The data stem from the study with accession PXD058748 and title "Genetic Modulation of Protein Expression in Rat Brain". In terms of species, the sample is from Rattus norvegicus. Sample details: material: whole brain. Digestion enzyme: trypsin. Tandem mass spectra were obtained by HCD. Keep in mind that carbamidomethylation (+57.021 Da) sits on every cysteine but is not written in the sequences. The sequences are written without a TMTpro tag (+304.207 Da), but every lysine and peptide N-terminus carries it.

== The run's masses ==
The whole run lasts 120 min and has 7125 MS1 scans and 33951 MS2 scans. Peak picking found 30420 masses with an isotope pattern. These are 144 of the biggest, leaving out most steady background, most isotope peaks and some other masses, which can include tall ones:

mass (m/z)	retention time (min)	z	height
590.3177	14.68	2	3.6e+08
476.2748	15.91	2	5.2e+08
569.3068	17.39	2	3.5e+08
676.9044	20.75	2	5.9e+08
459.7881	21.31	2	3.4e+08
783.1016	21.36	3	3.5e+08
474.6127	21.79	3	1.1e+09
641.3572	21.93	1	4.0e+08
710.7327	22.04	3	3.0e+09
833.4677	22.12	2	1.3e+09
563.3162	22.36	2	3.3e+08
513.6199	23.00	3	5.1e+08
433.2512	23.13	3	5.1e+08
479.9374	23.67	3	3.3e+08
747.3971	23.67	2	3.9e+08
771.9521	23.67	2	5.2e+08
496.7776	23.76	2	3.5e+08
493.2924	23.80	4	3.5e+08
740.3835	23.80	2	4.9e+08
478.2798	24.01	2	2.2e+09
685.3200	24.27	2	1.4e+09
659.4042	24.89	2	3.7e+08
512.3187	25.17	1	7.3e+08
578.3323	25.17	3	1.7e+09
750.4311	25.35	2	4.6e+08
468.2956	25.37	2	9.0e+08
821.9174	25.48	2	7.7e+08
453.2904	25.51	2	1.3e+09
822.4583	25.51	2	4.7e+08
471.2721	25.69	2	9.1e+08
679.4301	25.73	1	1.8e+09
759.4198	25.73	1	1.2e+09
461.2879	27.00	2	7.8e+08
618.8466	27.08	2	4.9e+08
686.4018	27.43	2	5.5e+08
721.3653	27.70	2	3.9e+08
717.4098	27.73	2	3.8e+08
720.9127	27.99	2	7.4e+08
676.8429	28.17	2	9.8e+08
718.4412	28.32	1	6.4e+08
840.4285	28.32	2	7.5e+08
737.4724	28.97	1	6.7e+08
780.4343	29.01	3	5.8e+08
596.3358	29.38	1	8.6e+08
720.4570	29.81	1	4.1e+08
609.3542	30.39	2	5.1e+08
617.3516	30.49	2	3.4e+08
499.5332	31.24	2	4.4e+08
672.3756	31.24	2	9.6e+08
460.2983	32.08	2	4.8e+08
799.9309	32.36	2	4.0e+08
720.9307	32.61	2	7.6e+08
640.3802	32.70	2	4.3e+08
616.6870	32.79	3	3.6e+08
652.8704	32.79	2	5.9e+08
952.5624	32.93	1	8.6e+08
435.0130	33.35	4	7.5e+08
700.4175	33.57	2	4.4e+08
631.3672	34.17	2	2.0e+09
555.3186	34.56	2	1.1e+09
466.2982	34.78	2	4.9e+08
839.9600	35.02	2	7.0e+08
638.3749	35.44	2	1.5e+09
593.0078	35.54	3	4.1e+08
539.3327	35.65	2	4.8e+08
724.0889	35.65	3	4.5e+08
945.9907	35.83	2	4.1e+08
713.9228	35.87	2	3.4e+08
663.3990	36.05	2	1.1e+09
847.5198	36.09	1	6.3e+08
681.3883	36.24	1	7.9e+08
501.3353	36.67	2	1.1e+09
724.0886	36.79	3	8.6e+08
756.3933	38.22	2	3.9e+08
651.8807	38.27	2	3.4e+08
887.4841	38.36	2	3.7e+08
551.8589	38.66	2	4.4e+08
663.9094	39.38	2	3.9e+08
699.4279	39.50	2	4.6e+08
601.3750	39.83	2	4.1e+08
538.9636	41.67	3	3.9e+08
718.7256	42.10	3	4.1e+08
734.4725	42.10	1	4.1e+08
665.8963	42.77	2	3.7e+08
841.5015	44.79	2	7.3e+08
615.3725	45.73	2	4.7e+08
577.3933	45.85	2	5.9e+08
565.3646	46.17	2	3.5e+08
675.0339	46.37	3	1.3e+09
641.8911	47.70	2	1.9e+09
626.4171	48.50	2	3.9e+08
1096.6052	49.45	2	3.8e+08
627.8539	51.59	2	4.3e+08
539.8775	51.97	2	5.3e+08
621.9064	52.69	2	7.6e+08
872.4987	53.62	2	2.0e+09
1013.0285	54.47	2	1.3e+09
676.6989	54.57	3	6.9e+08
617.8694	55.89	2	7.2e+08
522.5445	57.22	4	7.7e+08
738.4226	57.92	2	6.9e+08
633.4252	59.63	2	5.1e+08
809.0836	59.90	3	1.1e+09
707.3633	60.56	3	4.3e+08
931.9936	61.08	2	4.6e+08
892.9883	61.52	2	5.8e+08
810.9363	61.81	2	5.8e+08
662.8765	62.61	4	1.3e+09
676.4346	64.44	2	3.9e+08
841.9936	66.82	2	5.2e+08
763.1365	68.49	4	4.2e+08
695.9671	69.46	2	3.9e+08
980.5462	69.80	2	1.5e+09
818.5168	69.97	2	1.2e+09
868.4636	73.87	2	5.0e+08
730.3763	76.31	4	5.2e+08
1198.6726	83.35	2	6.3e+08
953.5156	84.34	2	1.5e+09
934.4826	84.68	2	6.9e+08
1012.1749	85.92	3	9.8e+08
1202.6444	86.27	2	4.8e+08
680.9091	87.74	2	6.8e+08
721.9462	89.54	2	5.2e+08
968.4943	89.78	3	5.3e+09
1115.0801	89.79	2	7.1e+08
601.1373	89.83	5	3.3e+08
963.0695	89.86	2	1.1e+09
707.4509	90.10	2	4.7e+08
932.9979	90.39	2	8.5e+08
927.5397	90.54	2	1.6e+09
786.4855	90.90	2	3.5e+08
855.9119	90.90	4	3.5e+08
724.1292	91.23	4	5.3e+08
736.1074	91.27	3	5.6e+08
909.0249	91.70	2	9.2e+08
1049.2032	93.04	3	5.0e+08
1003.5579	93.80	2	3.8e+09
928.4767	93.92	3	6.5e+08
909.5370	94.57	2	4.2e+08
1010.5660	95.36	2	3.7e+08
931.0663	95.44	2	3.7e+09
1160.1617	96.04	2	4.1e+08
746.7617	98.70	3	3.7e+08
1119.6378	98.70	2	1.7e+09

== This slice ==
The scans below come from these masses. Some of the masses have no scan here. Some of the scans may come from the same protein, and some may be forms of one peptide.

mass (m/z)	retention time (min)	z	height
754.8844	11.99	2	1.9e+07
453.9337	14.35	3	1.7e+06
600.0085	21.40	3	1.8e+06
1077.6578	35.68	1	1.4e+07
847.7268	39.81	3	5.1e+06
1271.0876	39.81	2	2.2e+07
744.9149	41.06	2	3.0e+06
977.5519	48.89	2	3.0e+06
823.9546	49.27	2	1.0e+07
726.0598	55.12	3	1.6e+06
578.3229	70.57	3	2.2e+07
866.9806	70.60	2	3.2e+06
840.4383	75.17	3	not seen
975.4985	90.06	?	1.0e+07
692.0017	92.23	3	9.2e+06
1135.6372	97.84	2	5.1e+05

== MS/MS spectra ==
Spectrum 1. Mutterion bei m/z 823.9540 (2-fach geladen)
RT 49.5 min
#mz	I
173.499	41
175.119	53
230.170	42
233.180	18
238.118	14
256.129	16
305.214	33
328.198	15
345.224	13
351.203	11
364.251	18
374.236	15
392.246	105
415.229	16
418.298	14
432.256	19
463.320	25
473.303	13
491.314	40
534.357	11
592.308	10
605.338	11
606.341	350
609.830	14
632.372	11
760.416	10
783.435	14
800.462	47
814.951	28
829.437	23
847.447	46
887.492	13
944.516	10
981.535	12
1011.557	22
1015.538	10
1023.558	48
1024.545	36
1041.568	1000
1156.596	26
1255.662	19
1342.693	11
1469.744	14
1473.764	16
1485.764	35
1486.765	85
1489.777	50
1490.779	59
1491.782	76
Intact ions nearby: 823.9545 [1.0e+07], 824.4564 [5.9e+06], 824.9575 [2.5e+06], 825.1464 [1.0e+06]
Hits:
- SVDPGSPASLSGLR [firm, 99%]
Fragment assignments:
mz,ion
1041.568,y11
606.341,b3
392.246,b1
175.119,y1
1023.558,y11-H2O
800.462,y8
847.447,b6
491.314,b2
1024.545,y11-NH3
305.214,whole tag
814.951,p-H2O(2+)
1156.596,y12
463.320,a2
829.437,b6-H2O
432.256,y4
1255.662,y13
364.251,a1
256.129,internal-SPA
415.229,y4-NH3
328.198,y3-NH3
238.118,internal-SPA-H2O
783.435,y8-NH3
887.492,y9
345.224,y3
473.303,b2-H2O
632.372,y6
1015.538,b8
760.416,b5

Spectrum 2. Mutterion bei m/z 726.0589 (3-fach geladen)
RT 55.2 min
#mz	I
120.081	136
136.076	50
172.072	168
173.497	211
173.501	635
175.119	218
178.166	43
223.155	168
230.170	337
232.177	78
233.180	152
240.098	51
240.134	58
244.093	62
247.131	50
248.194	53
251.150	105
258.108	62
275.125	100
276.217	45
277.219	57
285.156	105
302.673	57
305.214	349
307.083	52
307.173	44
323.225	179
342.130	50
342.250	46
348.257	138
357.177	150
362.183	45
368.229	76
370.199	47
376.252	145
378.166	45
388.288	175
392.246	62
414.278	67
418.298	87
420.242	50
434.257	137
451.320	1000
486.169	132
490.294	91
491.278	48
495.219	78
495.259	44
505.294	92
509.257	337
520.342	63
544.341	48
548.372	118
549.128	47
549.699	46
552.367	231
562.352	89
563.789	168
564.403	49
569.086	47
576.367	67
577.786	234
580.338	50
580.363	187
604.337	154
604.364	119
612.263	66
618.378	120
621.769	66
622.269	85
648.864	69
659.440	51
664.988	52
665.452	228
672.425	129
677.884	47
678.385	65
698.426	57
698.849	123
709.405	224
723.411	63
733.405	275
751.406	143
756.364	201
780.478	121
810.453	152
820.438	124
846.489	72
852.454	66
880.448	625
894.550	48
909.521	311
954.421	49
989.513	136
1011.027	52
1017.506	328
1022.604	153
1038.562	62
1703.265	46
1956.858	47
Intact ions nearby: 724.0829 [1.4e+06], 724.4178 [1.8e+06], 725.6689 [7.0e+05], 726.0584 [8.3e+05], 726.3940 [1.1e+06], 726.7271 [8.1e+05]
Hits:
- ANNFEHHIEDLTK [firm, 99%]
Fragment assignments:
mz,ion
451.320,y1
880.448,b5
305.214,whole tag
509.257,b6(2+)
1017.506,b6
909.521,y5
577.786,b7(2+)
552.367,y2
665.452,y3
756.364,b10(2+)
604.337,b3
1022.604,y6
376.252,b1
751.406,b4
348.257,a1
120.081,immonium F
989.513,a6
698.849,b9(2+)
780.478,y4
490.294,b2
495.219,internal-HIED
648.864,y8(2+)
852.454,a5
723.411,a4
580.338,y7(2+)

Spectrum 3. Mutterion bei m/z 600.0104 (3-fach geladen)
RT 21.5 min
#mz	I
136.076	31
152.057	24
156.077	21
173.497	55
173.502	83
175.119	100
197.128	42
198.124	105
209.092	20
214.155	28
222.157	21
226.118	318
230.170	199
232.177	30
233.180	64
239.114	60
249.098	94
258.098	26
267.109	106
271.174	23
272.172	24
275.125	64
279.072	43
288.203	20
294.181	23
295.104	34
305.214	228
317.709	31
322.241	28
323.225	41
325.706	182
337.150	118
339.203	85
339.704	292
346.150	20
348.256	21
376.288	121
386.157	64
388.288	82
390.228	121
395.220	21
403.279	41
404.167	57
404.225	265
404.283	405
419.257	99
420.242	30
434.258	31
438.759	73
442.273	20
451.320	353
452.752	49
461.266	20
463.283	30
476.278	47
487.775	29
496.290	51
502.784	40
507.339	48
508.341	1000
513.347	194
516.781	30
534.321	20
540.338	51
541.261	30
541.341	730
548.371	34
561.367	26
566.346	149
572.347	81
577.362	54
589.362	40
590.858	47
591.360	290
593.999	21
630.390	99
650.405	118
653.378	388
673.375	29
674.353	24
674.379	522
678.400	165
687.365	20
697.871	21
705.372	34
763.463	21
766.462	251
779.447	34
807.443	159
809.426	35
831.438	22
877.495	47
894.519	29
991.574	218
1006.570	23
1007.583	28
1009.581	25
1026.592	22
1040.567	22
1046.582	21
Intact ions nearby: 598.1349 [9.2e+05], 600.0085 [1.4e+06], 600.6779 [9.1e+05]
Hits:
- VHHEPQLSDK [firm, 99%]
Fragment assignments:
mz,ion
541.341,b2
404.283,b1
653.378,y3
451.320,y1
226.118,internal-PQ
339.704,b3(2+)
404.225,b4(2+)
766.462,y4
305.214,whole tag
991.574,y6
513.347,a2
678.400,b3
807.443,b4
566.346,y2
376.288,a1
650.405,a3
267.109,internal-HE
198.124,internal-PQ-CO
249.098,internal-HE-H2O
339.203,internal-PQL
438.759,y5-H2O(2+)
275.125,internal-HH
386.157,internal-HHE-H2O
239.114,internal-HE-CO
404.167,internal-HHE
496.290,y6(2+)
452.752,b5(2+)
877.495,y5-NH3
779.447,a4
516.781,b6(2+)
541.261,internal-PQLSD
894.519,y5
487.775,y6-NH3(2+)
674.353,b9(2+)
271.174,b2(2+)
593.999,p-H2O(3+)
697.871,y9(2+)
395.220,b4-H2O(2+)

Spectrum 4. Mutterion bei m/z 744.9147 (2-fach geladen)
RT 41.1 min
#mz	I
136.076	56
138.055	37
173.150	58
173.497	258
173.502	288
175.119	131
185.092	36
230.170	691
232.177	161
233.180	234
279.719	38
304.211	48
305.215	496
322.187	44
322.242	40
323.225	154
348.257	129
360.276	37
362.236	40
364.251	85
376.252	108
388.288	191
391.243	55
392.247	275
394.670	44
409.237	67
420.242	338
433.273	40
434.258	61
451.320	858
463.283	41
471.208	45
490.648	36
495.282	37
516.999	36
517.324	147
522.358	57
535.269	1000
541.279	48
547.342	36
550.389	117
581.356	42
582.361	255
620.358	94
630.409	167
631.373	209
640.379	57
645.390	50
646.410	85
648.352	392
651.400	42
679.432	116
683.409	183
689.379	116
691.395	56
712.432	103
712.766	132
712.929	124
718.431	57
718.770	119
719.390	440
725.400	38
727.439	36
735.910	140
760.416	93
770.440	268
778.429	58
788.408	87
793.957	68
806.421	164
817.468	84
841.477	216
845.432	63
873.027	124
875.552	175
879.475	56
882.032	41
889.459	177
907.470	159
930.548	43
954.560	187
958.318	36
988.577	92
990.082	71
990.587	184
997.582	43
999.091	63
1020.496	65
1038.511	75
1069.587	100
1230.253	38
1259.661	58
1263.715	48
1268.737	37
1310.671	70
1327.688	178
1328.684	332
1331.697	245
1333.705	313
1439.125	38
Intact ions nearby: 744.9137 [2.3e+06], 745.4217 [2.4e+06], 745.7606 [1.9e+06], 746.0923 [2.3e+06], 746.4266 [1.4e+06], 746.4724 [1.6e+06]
Hits:
- DDLASTMK [firm, 99%]
Fragment assignments:
mz,ion
535.269,b2
451.320,y1
305.215,whole tag
719.390,b4
648.352,b3
420.242,b1
392.247,a1
770.440,y4
582.361,y2
841.477,y5
954.560,y6
683.409,y3
889.459,b6-H2O
806.421,b5
907.470,b6
735.910,p-H2O(2+)
1069.587,y7
620.358,a3
788.408,b5-H2O
1038.511,b7
1020.496,b7-H2O
778.429,a5
691.395,a4
879.475,a6

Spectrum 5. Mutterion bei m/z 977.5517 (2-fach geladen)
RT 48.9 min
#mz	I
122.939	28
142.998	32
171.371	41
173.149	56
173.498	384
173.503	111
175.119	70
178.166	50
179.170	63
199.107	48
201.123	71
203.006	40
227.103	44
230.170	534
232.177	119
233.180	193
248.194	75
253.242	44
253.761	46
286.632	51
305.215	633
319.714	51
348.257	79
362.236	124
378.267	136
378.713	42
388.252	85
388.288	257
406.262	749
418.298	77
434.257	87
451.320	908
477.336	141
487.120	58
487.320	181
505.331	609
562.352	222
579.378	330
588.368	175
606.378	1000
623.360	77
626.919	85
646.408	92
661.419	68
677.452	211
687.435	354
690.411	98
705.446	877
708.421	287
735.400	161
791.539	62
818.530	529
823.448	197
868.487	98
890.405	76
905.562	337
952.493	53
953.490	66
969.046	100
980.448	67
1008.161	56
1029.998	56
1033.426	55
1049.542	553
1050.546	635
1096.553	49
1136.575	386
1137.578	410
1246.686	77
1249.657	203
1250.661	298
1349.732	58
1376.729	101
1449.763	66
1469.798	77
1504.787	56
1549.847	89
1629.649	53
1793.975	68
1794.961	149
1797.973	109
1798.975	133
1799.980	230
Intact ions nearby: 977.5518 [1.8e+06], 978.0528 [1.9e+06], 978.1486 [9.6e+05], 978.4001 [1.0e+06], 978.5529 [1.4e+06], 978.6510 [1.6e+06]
Hits:
- TVTVISPEDEQK [firm, 99%]
Fragment assignments:
mz,ion
606.378,b3
451.320,y1
705.446,b4
406.262,b1
1050.546,y6+i
305.215,whole tag
505.331,b2
1049.542,y6
818.530,b5
1137.578,y7+i
1136.575,y7
687.435,b4-H2O
905.562,b6
579.378,y2
1250.661,y8+i
708.421,y3
562.352,y2-NH3
677.452,a4
1249.657,y8
823.448,y4
487.320,b2-H2O
588.368,b3-H2O
477.336,a2
378.267,a1
969.046,p-NH3(2+)
690.411,y3-H2O
1246.686,b9
201.123,internal-VT
1449.763,y10
952.493,y5
199.107,internal-PE-CO
227.103,internal-PE

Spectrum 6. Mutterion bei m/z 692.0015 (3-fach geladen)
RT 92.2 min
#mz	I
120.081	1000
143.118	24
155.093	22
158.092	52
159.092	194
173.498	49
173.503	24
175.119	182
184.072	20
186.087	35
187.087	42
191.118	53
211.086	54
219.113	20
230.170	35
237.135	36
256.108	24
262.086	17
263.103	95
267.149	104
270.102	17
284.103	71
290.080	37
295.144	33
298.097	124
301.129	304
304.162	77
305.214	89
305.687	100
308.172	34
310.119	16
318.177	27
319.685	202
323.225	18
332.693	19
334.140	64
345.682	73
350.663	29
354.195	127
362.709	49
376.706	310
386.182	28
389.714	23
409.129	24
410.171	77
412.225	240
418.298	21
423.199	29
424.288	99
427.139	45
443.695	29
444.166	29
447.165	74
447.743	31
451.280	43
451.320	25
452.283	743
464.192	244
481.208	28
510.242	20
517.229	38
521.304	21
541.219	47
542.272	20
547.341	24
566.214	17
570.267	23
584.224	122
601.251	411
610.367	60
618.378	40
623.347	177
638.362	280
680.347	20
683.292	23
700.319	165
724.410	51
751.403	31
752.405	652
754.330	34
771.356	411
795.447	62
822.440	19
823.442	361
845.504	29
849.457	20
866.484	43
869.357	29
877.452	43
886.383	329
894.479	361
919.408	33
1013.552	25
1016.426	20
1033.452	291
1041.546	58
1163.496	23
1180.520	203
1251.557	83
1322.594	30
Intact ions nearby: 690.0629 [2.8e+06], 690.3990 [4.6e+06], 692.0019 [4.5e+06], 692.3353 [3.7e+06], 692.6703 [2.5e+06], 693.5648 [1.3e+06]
Hits:
- FWNAAFFDAVHCER [firm, 99%]
Fragment assignments:
mz,ion
120.081,immonium F
452.283,b1
752.405,b3
771.356,y6
601.251,y4
823.442,b4
894.479,b5
886.383,y7
301.129,y4(2+)
1033.452,y8
638.362,b2
464.192,y3
1180.520,y9
159.092,immonium W
175.119,y1
700.319,y5
298.097,internal-HC
584.224,y4-NH3
267.149,internal-FF-CO
424.288,a1
263.103,internal-FD
305.214,whole tag
1251.557,y10
410.171,internal-FFD
304.162,y2
447.165,y3-NH3
334.140,internal-FDA
795.447,a4
610.367,a2
1041.546,b6
191.118,internal-AF-CO
158.092,y1-NH3
724.410,a3
427.139,internal-HCE
866.484,a5
877.452,b5-NH3
517.229,y8(2+)
290.080,internal-CE
237.135,internal-VH
186.087,internal-NA
754.330,y6-NH3
308.172,internal-AVH
295.144,internal-FF
1322.594,y11
350.663,y5(2+)
443.695,y7(2+)
869.357,y7-NH3
423.199,internal-DAVH
481.208,internal-AFFD
386.182,y6(2+)
1013.552,a6
409.129,internal-HCE-H2O
1163.496,y9-NH3
683.292,y5-NH3
219.113,internal-AF
1016.426,y8-NH3
270.102,internal-HC-CO
262.086,internal-CE-CO

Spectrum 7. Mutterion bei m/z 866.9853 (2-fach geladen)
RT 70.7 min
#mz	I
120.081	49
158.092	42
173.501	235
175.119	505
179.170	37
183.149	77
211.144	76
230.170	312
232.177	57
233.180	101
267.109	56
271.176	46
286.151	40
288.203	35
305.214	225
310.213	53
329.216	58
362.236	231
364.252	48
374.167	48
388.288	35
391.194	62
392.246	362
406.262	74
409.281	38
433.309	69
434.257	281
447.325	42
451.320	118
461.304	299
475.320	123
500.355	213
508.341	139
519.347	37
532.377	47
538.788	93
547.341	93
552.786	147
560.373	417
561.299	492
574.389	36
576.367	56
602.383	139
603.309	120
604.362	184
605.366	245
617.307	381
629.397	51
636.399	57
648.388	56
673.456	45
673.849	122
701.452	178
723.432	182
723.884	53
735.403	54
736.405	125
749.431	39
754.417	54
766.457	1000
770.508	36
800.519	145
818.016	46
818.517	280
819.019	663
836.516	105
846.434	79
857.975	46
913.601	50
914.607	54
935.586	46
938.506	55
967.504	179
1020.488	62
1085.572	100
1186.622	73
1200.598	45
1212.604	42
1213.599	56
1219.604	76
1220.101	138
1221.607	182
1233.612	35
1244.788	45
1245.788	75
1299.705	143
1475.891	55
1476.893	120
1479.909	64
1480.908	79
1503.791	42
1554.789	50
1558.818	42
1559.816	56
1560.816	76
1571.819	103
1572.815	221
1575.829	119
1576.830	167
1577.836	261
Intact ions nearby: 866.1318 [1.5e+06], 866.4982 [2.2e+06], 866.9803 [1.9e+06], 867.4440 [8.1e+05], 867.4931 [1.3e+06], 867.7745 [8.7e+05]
Hits:
- ELTFGDHELVIR [good, 90%]
Fragment assignments:
mz,ion
766.457,y6
175.119,y1
617.307,b8(2+)
434.257,b1
305.214,whole tag
500.355,y4
967.504,b6
552.786,b7(2+)
1299.705,y11
673.849,b9(2+)
1085.572,y9
547.341,b2
406.262,a1
1186.622,y10
648.388,b3
938.506,y8
629.397,y5
120.081,immonium F
271.176,y2-NH3
857.975,p-H2O(2+)
158.092,y1-NH3
749.431,y6-NH3
519.347,a2
288.203,y2
1233.612,b8

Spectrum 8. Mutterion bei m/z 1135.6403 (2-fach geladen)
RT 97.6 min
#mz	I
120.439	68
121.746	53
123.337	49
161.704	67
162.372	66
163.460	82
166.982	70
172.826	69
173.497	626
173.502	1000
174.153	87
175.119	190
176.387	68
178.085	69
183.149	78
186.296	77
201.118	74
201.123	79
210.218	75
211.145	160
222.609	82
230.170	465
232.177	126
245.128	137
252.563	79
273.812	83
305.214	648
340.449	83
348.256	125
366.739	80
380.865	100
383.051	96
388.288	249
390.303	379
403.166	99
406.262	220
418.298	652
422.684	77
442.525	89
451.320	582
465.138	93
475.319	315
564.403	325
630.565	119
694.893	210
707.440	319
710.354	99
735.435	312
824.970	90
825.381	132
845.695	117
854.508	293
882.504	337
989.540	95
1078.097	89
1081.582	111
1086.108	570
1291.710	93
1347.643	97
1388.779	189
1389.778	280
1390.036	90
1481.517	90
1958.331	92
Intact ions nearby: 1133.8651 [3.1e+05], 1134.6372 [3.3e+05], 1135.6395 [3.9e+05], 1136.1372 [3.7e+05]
Hits:
- IGPYFPPLCLEDLK [firm, 99%]
Fragment assignments:
mz,ion
418.298,b1
305.214,whole tag
451.320,y1
390.303,a1
882.504,b5
564.403,y2
707.440,a4
475.319,b2
735.435,b4
854.508,a5
1389.778,y9+i
694.893,y9(2+)
1388.779,y9
1081.582,y6
403.166,internal-CLE
710.354,internal-PPLCLE

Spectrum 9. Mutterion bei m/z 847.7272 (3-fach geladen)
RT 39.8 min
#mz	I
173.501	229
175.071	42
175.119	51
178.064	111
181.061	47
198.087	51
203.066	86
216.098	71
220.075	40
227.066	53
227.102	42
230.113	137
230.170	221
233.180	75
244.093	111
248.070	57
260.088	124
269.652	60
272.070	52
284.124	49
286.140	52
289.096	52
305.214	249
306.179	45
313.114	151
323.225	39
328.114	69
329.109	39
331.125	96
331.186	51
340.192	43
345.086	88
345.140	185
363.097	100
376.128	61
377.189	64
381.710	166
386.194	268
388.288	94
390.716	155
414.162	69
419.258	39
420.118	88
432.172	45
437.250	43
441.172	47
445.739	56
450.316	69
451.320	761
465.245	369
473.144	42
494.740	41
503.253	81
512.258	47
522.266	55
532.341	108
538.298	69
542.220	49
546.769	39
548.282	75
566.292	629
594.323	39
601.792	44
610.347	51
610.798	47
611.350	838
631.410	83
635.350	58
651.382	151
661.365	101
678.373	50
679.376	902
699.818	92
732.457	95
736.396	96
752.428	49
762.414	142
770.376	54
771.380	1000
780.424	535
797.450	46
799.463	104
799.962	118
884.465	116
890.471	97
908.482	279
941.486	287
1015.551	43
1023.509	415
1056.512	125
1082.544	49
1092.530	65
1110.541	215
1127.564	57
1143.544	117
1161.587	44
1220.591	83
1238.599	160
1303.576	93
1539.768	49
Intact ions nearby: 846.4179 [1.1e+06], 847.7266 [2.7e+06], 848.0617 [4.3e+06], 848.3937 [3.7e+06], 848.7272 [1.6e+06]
Hits:
- CTLTQDSQCSDGLCCK [firm, 99%]
Fragment assignments:
mz,ion
771.380,y3
679.376,b3
611.350,y2
451.320,y1
566.292,b2
780.424,b4
1023.509,b6
465.245,b1
941.486,y5
908.482,b5
386.194,y3(2+)
305.214,whole tag
1110.541,b7
345.140,internal-TQD
1238.599,b8
313.114,internal-QDS-H2O
651.382,a3
762.414,b4-H2O
230.113,internal-TQ
1056.512,y6
260.088,internal-SDG
1143.544,y7
884.465,y4
244.093,internal-QD
661.365,b3-H2O
363.097,internal-CSD
890.471,b5-H2O
331.125,internal-QDS
1303.576,y8
420.118,internal-CSDG
345.086,internal-CSD-H2O
203.066,internal-DS
1220.591,b8-H2O
548.282,b2-H2O
216.098,internal-SQ
538.298,a2
1092.530,b7-H2O
376.128,internal-SQC
248.070,internal-CS
286.140,internal-DGL
289.096,internal-QC
198.087,internal-SQ-H2O
1082.544,a7
752.428,a4
306.179,y2(2+)
432.172,internal-TQDS
437.250,a1
175.071,internal-DS-CO
220.075,internal-CS-CO
594.323,y2-NH3

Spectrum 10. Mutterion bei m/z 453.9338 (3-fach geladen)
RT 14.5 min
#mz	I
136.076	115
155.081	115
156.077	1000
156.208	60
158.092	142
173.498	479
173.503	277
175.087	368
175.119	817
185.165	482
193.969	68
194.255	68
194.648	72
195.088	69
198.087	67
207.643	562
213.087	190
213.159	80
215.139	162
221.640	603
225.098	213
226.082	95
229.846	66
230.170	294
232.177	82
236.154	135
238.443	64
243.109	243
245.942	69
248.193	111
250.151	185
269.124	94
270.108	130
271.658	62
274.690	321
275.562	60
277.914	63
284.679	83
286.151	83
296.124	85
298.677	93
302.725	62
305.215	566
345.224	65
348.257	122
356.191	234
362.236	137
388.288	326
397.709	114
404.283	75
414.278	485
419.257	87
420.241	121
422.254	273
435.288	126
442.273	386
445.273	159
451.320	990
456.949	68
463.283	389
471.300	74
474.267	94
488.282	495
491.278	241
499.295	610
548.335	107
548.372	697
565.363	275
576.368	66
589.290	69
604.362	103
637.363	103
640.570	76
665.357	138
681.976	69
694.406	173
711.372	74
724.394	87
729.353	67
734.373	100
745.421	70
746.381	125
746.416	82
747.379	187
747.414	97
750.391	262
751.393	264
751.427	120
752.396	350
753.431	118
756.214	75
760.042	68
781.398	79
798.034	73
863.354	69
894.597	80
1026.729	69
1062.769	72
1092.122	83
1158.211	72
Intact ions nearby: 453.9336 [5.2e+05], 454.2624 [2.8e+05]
Hits:
- HGPDTPK [good, 90%]
Fragment assignments:
mz,ion
451.320,y1
548.372,y2
499.295,b2
221.640,b1(2+)
305.215,whole tag
414.278,a1
442.273,b1
274.690,y2(2+)
356.191,b4(2+)
250.151,b2(2+)
270.108,internal-GPD
397.709,b5-H2O(2+)
747.414,y4-NH3
298.677,b3(2+)
711.372,b4
471.300,a2

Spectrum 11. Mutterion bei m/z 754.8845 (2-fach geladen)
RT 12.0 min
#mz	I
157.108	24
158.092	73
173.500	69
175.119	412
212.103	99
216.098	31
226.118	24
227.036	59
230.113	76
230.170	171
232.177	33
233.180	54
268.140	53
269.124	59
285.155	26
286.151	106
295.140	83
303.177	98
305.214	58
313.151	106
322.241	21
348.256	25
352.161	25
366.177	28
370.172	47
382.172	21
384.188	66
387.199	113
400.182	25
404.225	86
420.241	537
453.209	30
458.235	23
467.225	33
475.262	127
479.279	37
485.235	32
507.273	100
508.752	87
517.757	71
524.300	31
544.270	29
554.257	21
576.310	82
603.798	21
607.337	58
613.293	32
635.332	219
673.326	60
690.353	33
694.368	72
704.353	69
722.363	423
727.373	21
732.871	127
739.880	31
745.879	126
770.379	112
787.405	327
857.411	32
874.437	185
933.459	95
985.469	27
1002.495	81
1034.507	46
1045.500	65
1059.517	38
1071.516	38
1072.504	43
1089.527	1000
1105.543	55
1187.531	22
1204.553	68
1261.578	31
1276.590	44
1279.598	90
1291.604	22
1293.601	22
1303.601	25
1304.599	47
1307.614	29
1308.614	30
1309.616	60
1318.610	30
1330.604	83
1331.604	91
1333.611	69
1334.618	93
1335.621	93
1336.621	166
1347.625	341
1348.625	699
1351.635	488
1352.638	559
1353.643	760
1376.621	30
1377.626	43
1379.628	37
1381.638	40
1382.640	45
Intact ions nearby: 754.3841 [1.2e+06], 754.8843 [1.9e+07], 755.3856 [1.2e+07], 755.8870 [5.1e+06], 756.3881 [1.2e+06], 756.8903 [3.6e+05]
Hits:
- DSQSPNTATQR [firm, 99%]
Fragment assignments:
mz,ion
1089.527,y10
420.241,b1
722.363,b4
175.119,y1
787.405,y7
635.332,b3
874.437,y8
475.262,y4
745.879,p-H2O(2+)
387.199,y3-NH3
770.379,y7-NH3
313.151,internal-QSP
286.151,y2-NH3
507.273,b2
212.103,internal-PN
303.177,y2
933.459,b6
404.225,y3
295.140,internal-QSP-H2O
576.310,y5
1002.495,y9
230.113,internal-TQ
158.092,y1-NH3
694.368,a4
704.353,b4-H2O
384.188,internal-PNTA
673.326,y6-NH3
305.214,whole tag
607.337,a3
1105.543,b8
1034.507,b7
1072.504,y10-NH3
1071.516,y10-H2O
479.279,a2
690.353,y6
613.293,internal-PNTATQ
857.411,y8-NH3
485.235,internal-PNTAT
216.098,internal-SQ
985.469,y9-NH3
400.182,internal-SQSP
157.108,y1-H2O
458.235,y4-NH3

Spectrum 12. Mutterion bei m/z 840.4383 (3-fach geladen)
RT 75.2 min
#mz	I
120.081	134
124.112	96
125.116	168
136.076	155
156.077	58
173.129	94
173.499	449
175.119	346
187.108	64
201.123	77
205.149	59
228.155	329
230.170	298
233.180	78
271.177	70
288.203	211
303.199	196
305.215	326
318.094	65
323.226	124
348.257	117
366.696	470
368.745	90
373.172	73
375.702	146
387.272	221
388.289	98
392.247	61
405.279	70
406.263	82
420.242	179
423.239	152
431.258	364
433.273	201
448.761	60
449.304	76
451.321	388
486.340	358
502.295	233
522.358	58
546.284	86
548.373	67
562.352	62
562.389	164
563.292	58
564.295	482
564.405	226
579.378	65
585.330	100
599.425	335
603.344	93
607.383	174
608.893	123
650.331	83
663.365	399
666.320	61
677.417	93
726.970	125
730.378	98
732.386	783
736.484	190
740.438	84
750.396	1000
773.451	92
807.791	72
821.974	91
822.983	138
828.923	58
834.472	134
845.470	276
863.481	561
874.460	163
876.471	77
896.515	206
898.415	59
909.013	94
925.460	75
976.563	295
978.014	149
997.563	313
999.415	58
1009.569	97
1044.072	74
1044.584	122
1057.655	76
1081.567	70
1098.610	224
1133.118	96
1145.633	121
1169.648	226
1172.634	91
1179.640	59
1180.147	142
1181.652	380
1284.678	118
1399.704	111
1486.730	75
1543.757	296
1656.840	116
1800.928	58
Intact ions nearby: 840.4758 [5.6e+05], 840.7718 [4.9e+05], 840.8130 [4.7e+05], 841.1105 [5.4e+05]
Hits:
- DGSVSILGSDDATTCHIVVLR [firm, 99%]
Fragment assignments:
mz,ion
750.396,b5
732.386,b5-H2O
863.481,b6
564.295,b3
663.365,b4
486.340,y4
175.119,y1
599.425,y5
305.215,whole tag
997.563,y8
1543.757,y14
976.563,b7
845.470,b6-H2O
1169.648,y10
1098.610,y9
387.272,y3
288.203,y2
896.515,y7
736.484,y6
420.242,b1
1284.678,y11
1656.840,y15
1399.704,y12
585.330,y10(2+)
173.129,internal-SI-CO
368.745,y6(2+)
546.284,b3-H2O
201.123,internal-SI
1486.730,y13
373.172,internal-LGSD
271.177,y2-NH3
318.094,internal-SDD
187.108,internal-SV
392.247,a1
448.761,y7(2+)
828.923,y15(2+)

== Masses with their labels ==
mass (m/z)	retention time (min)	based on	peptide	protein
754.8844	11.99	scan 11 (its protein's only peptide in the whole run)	DSQSPNTATQR	Tnpo2 (rests on one peptide)
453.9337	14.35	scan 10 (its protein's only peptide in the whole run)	HGPDTPK	Tsc1 (rests on one peptide)
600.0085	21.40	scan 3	VHHEPQLSDK	Calu
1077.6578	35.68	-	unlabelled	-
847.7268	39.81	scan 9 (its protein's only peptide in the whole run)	CTLTQDSQCSDGLCCK	Adam22 (rests on one peptide)
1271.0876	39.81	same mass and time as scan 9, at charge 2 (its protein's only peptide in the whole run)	CTLTQDSQCSDGLCCK	Adam22 (rests on one peptide)
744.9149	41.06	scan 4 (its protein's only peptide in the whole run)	DDLASTMK	Galt (rests on one peptide)
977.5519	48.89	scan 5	TVTVISPEDEQK	SBF1/SBF2 domain-containing protein (A6IZL7)
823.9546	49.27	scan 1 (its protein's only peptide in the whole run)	SVDPGSPASLSGLR	Nherf2 (rests on one peptide)
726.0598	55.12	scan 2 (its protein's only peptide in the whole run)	ANNFEHHIEDLTK	Gcc2 (rests on one peptide)
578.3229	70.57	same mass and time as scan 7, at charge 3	ELTFGDHELVIR	Slc9a6
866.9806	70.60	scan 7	ELTFGDHELVIR	Slc9a6
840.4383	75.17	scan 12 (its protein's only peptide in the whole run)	DGSVSILGSDDATTCHIVVLR	Ntan1 (rests on one peptide)
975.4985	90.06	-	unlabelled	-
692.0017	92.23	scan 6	FWNAAFFDAVHCER	SBF1/SBF2 domain-containing protein (A6IZL7)
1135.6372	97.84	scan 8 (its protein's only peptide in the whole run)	IGPYFPPLCLEDLK	Lipase maturation factor (A6HD36) (rests on one peptide)

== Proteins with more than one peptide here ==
- Scans 5 and 6: 2 peptides of SBF1/SBF2 domain-containing protein (6430548M08Rikl, A6IZL7). These scans cover residues 270-281 and 302-315 of its 407 residues.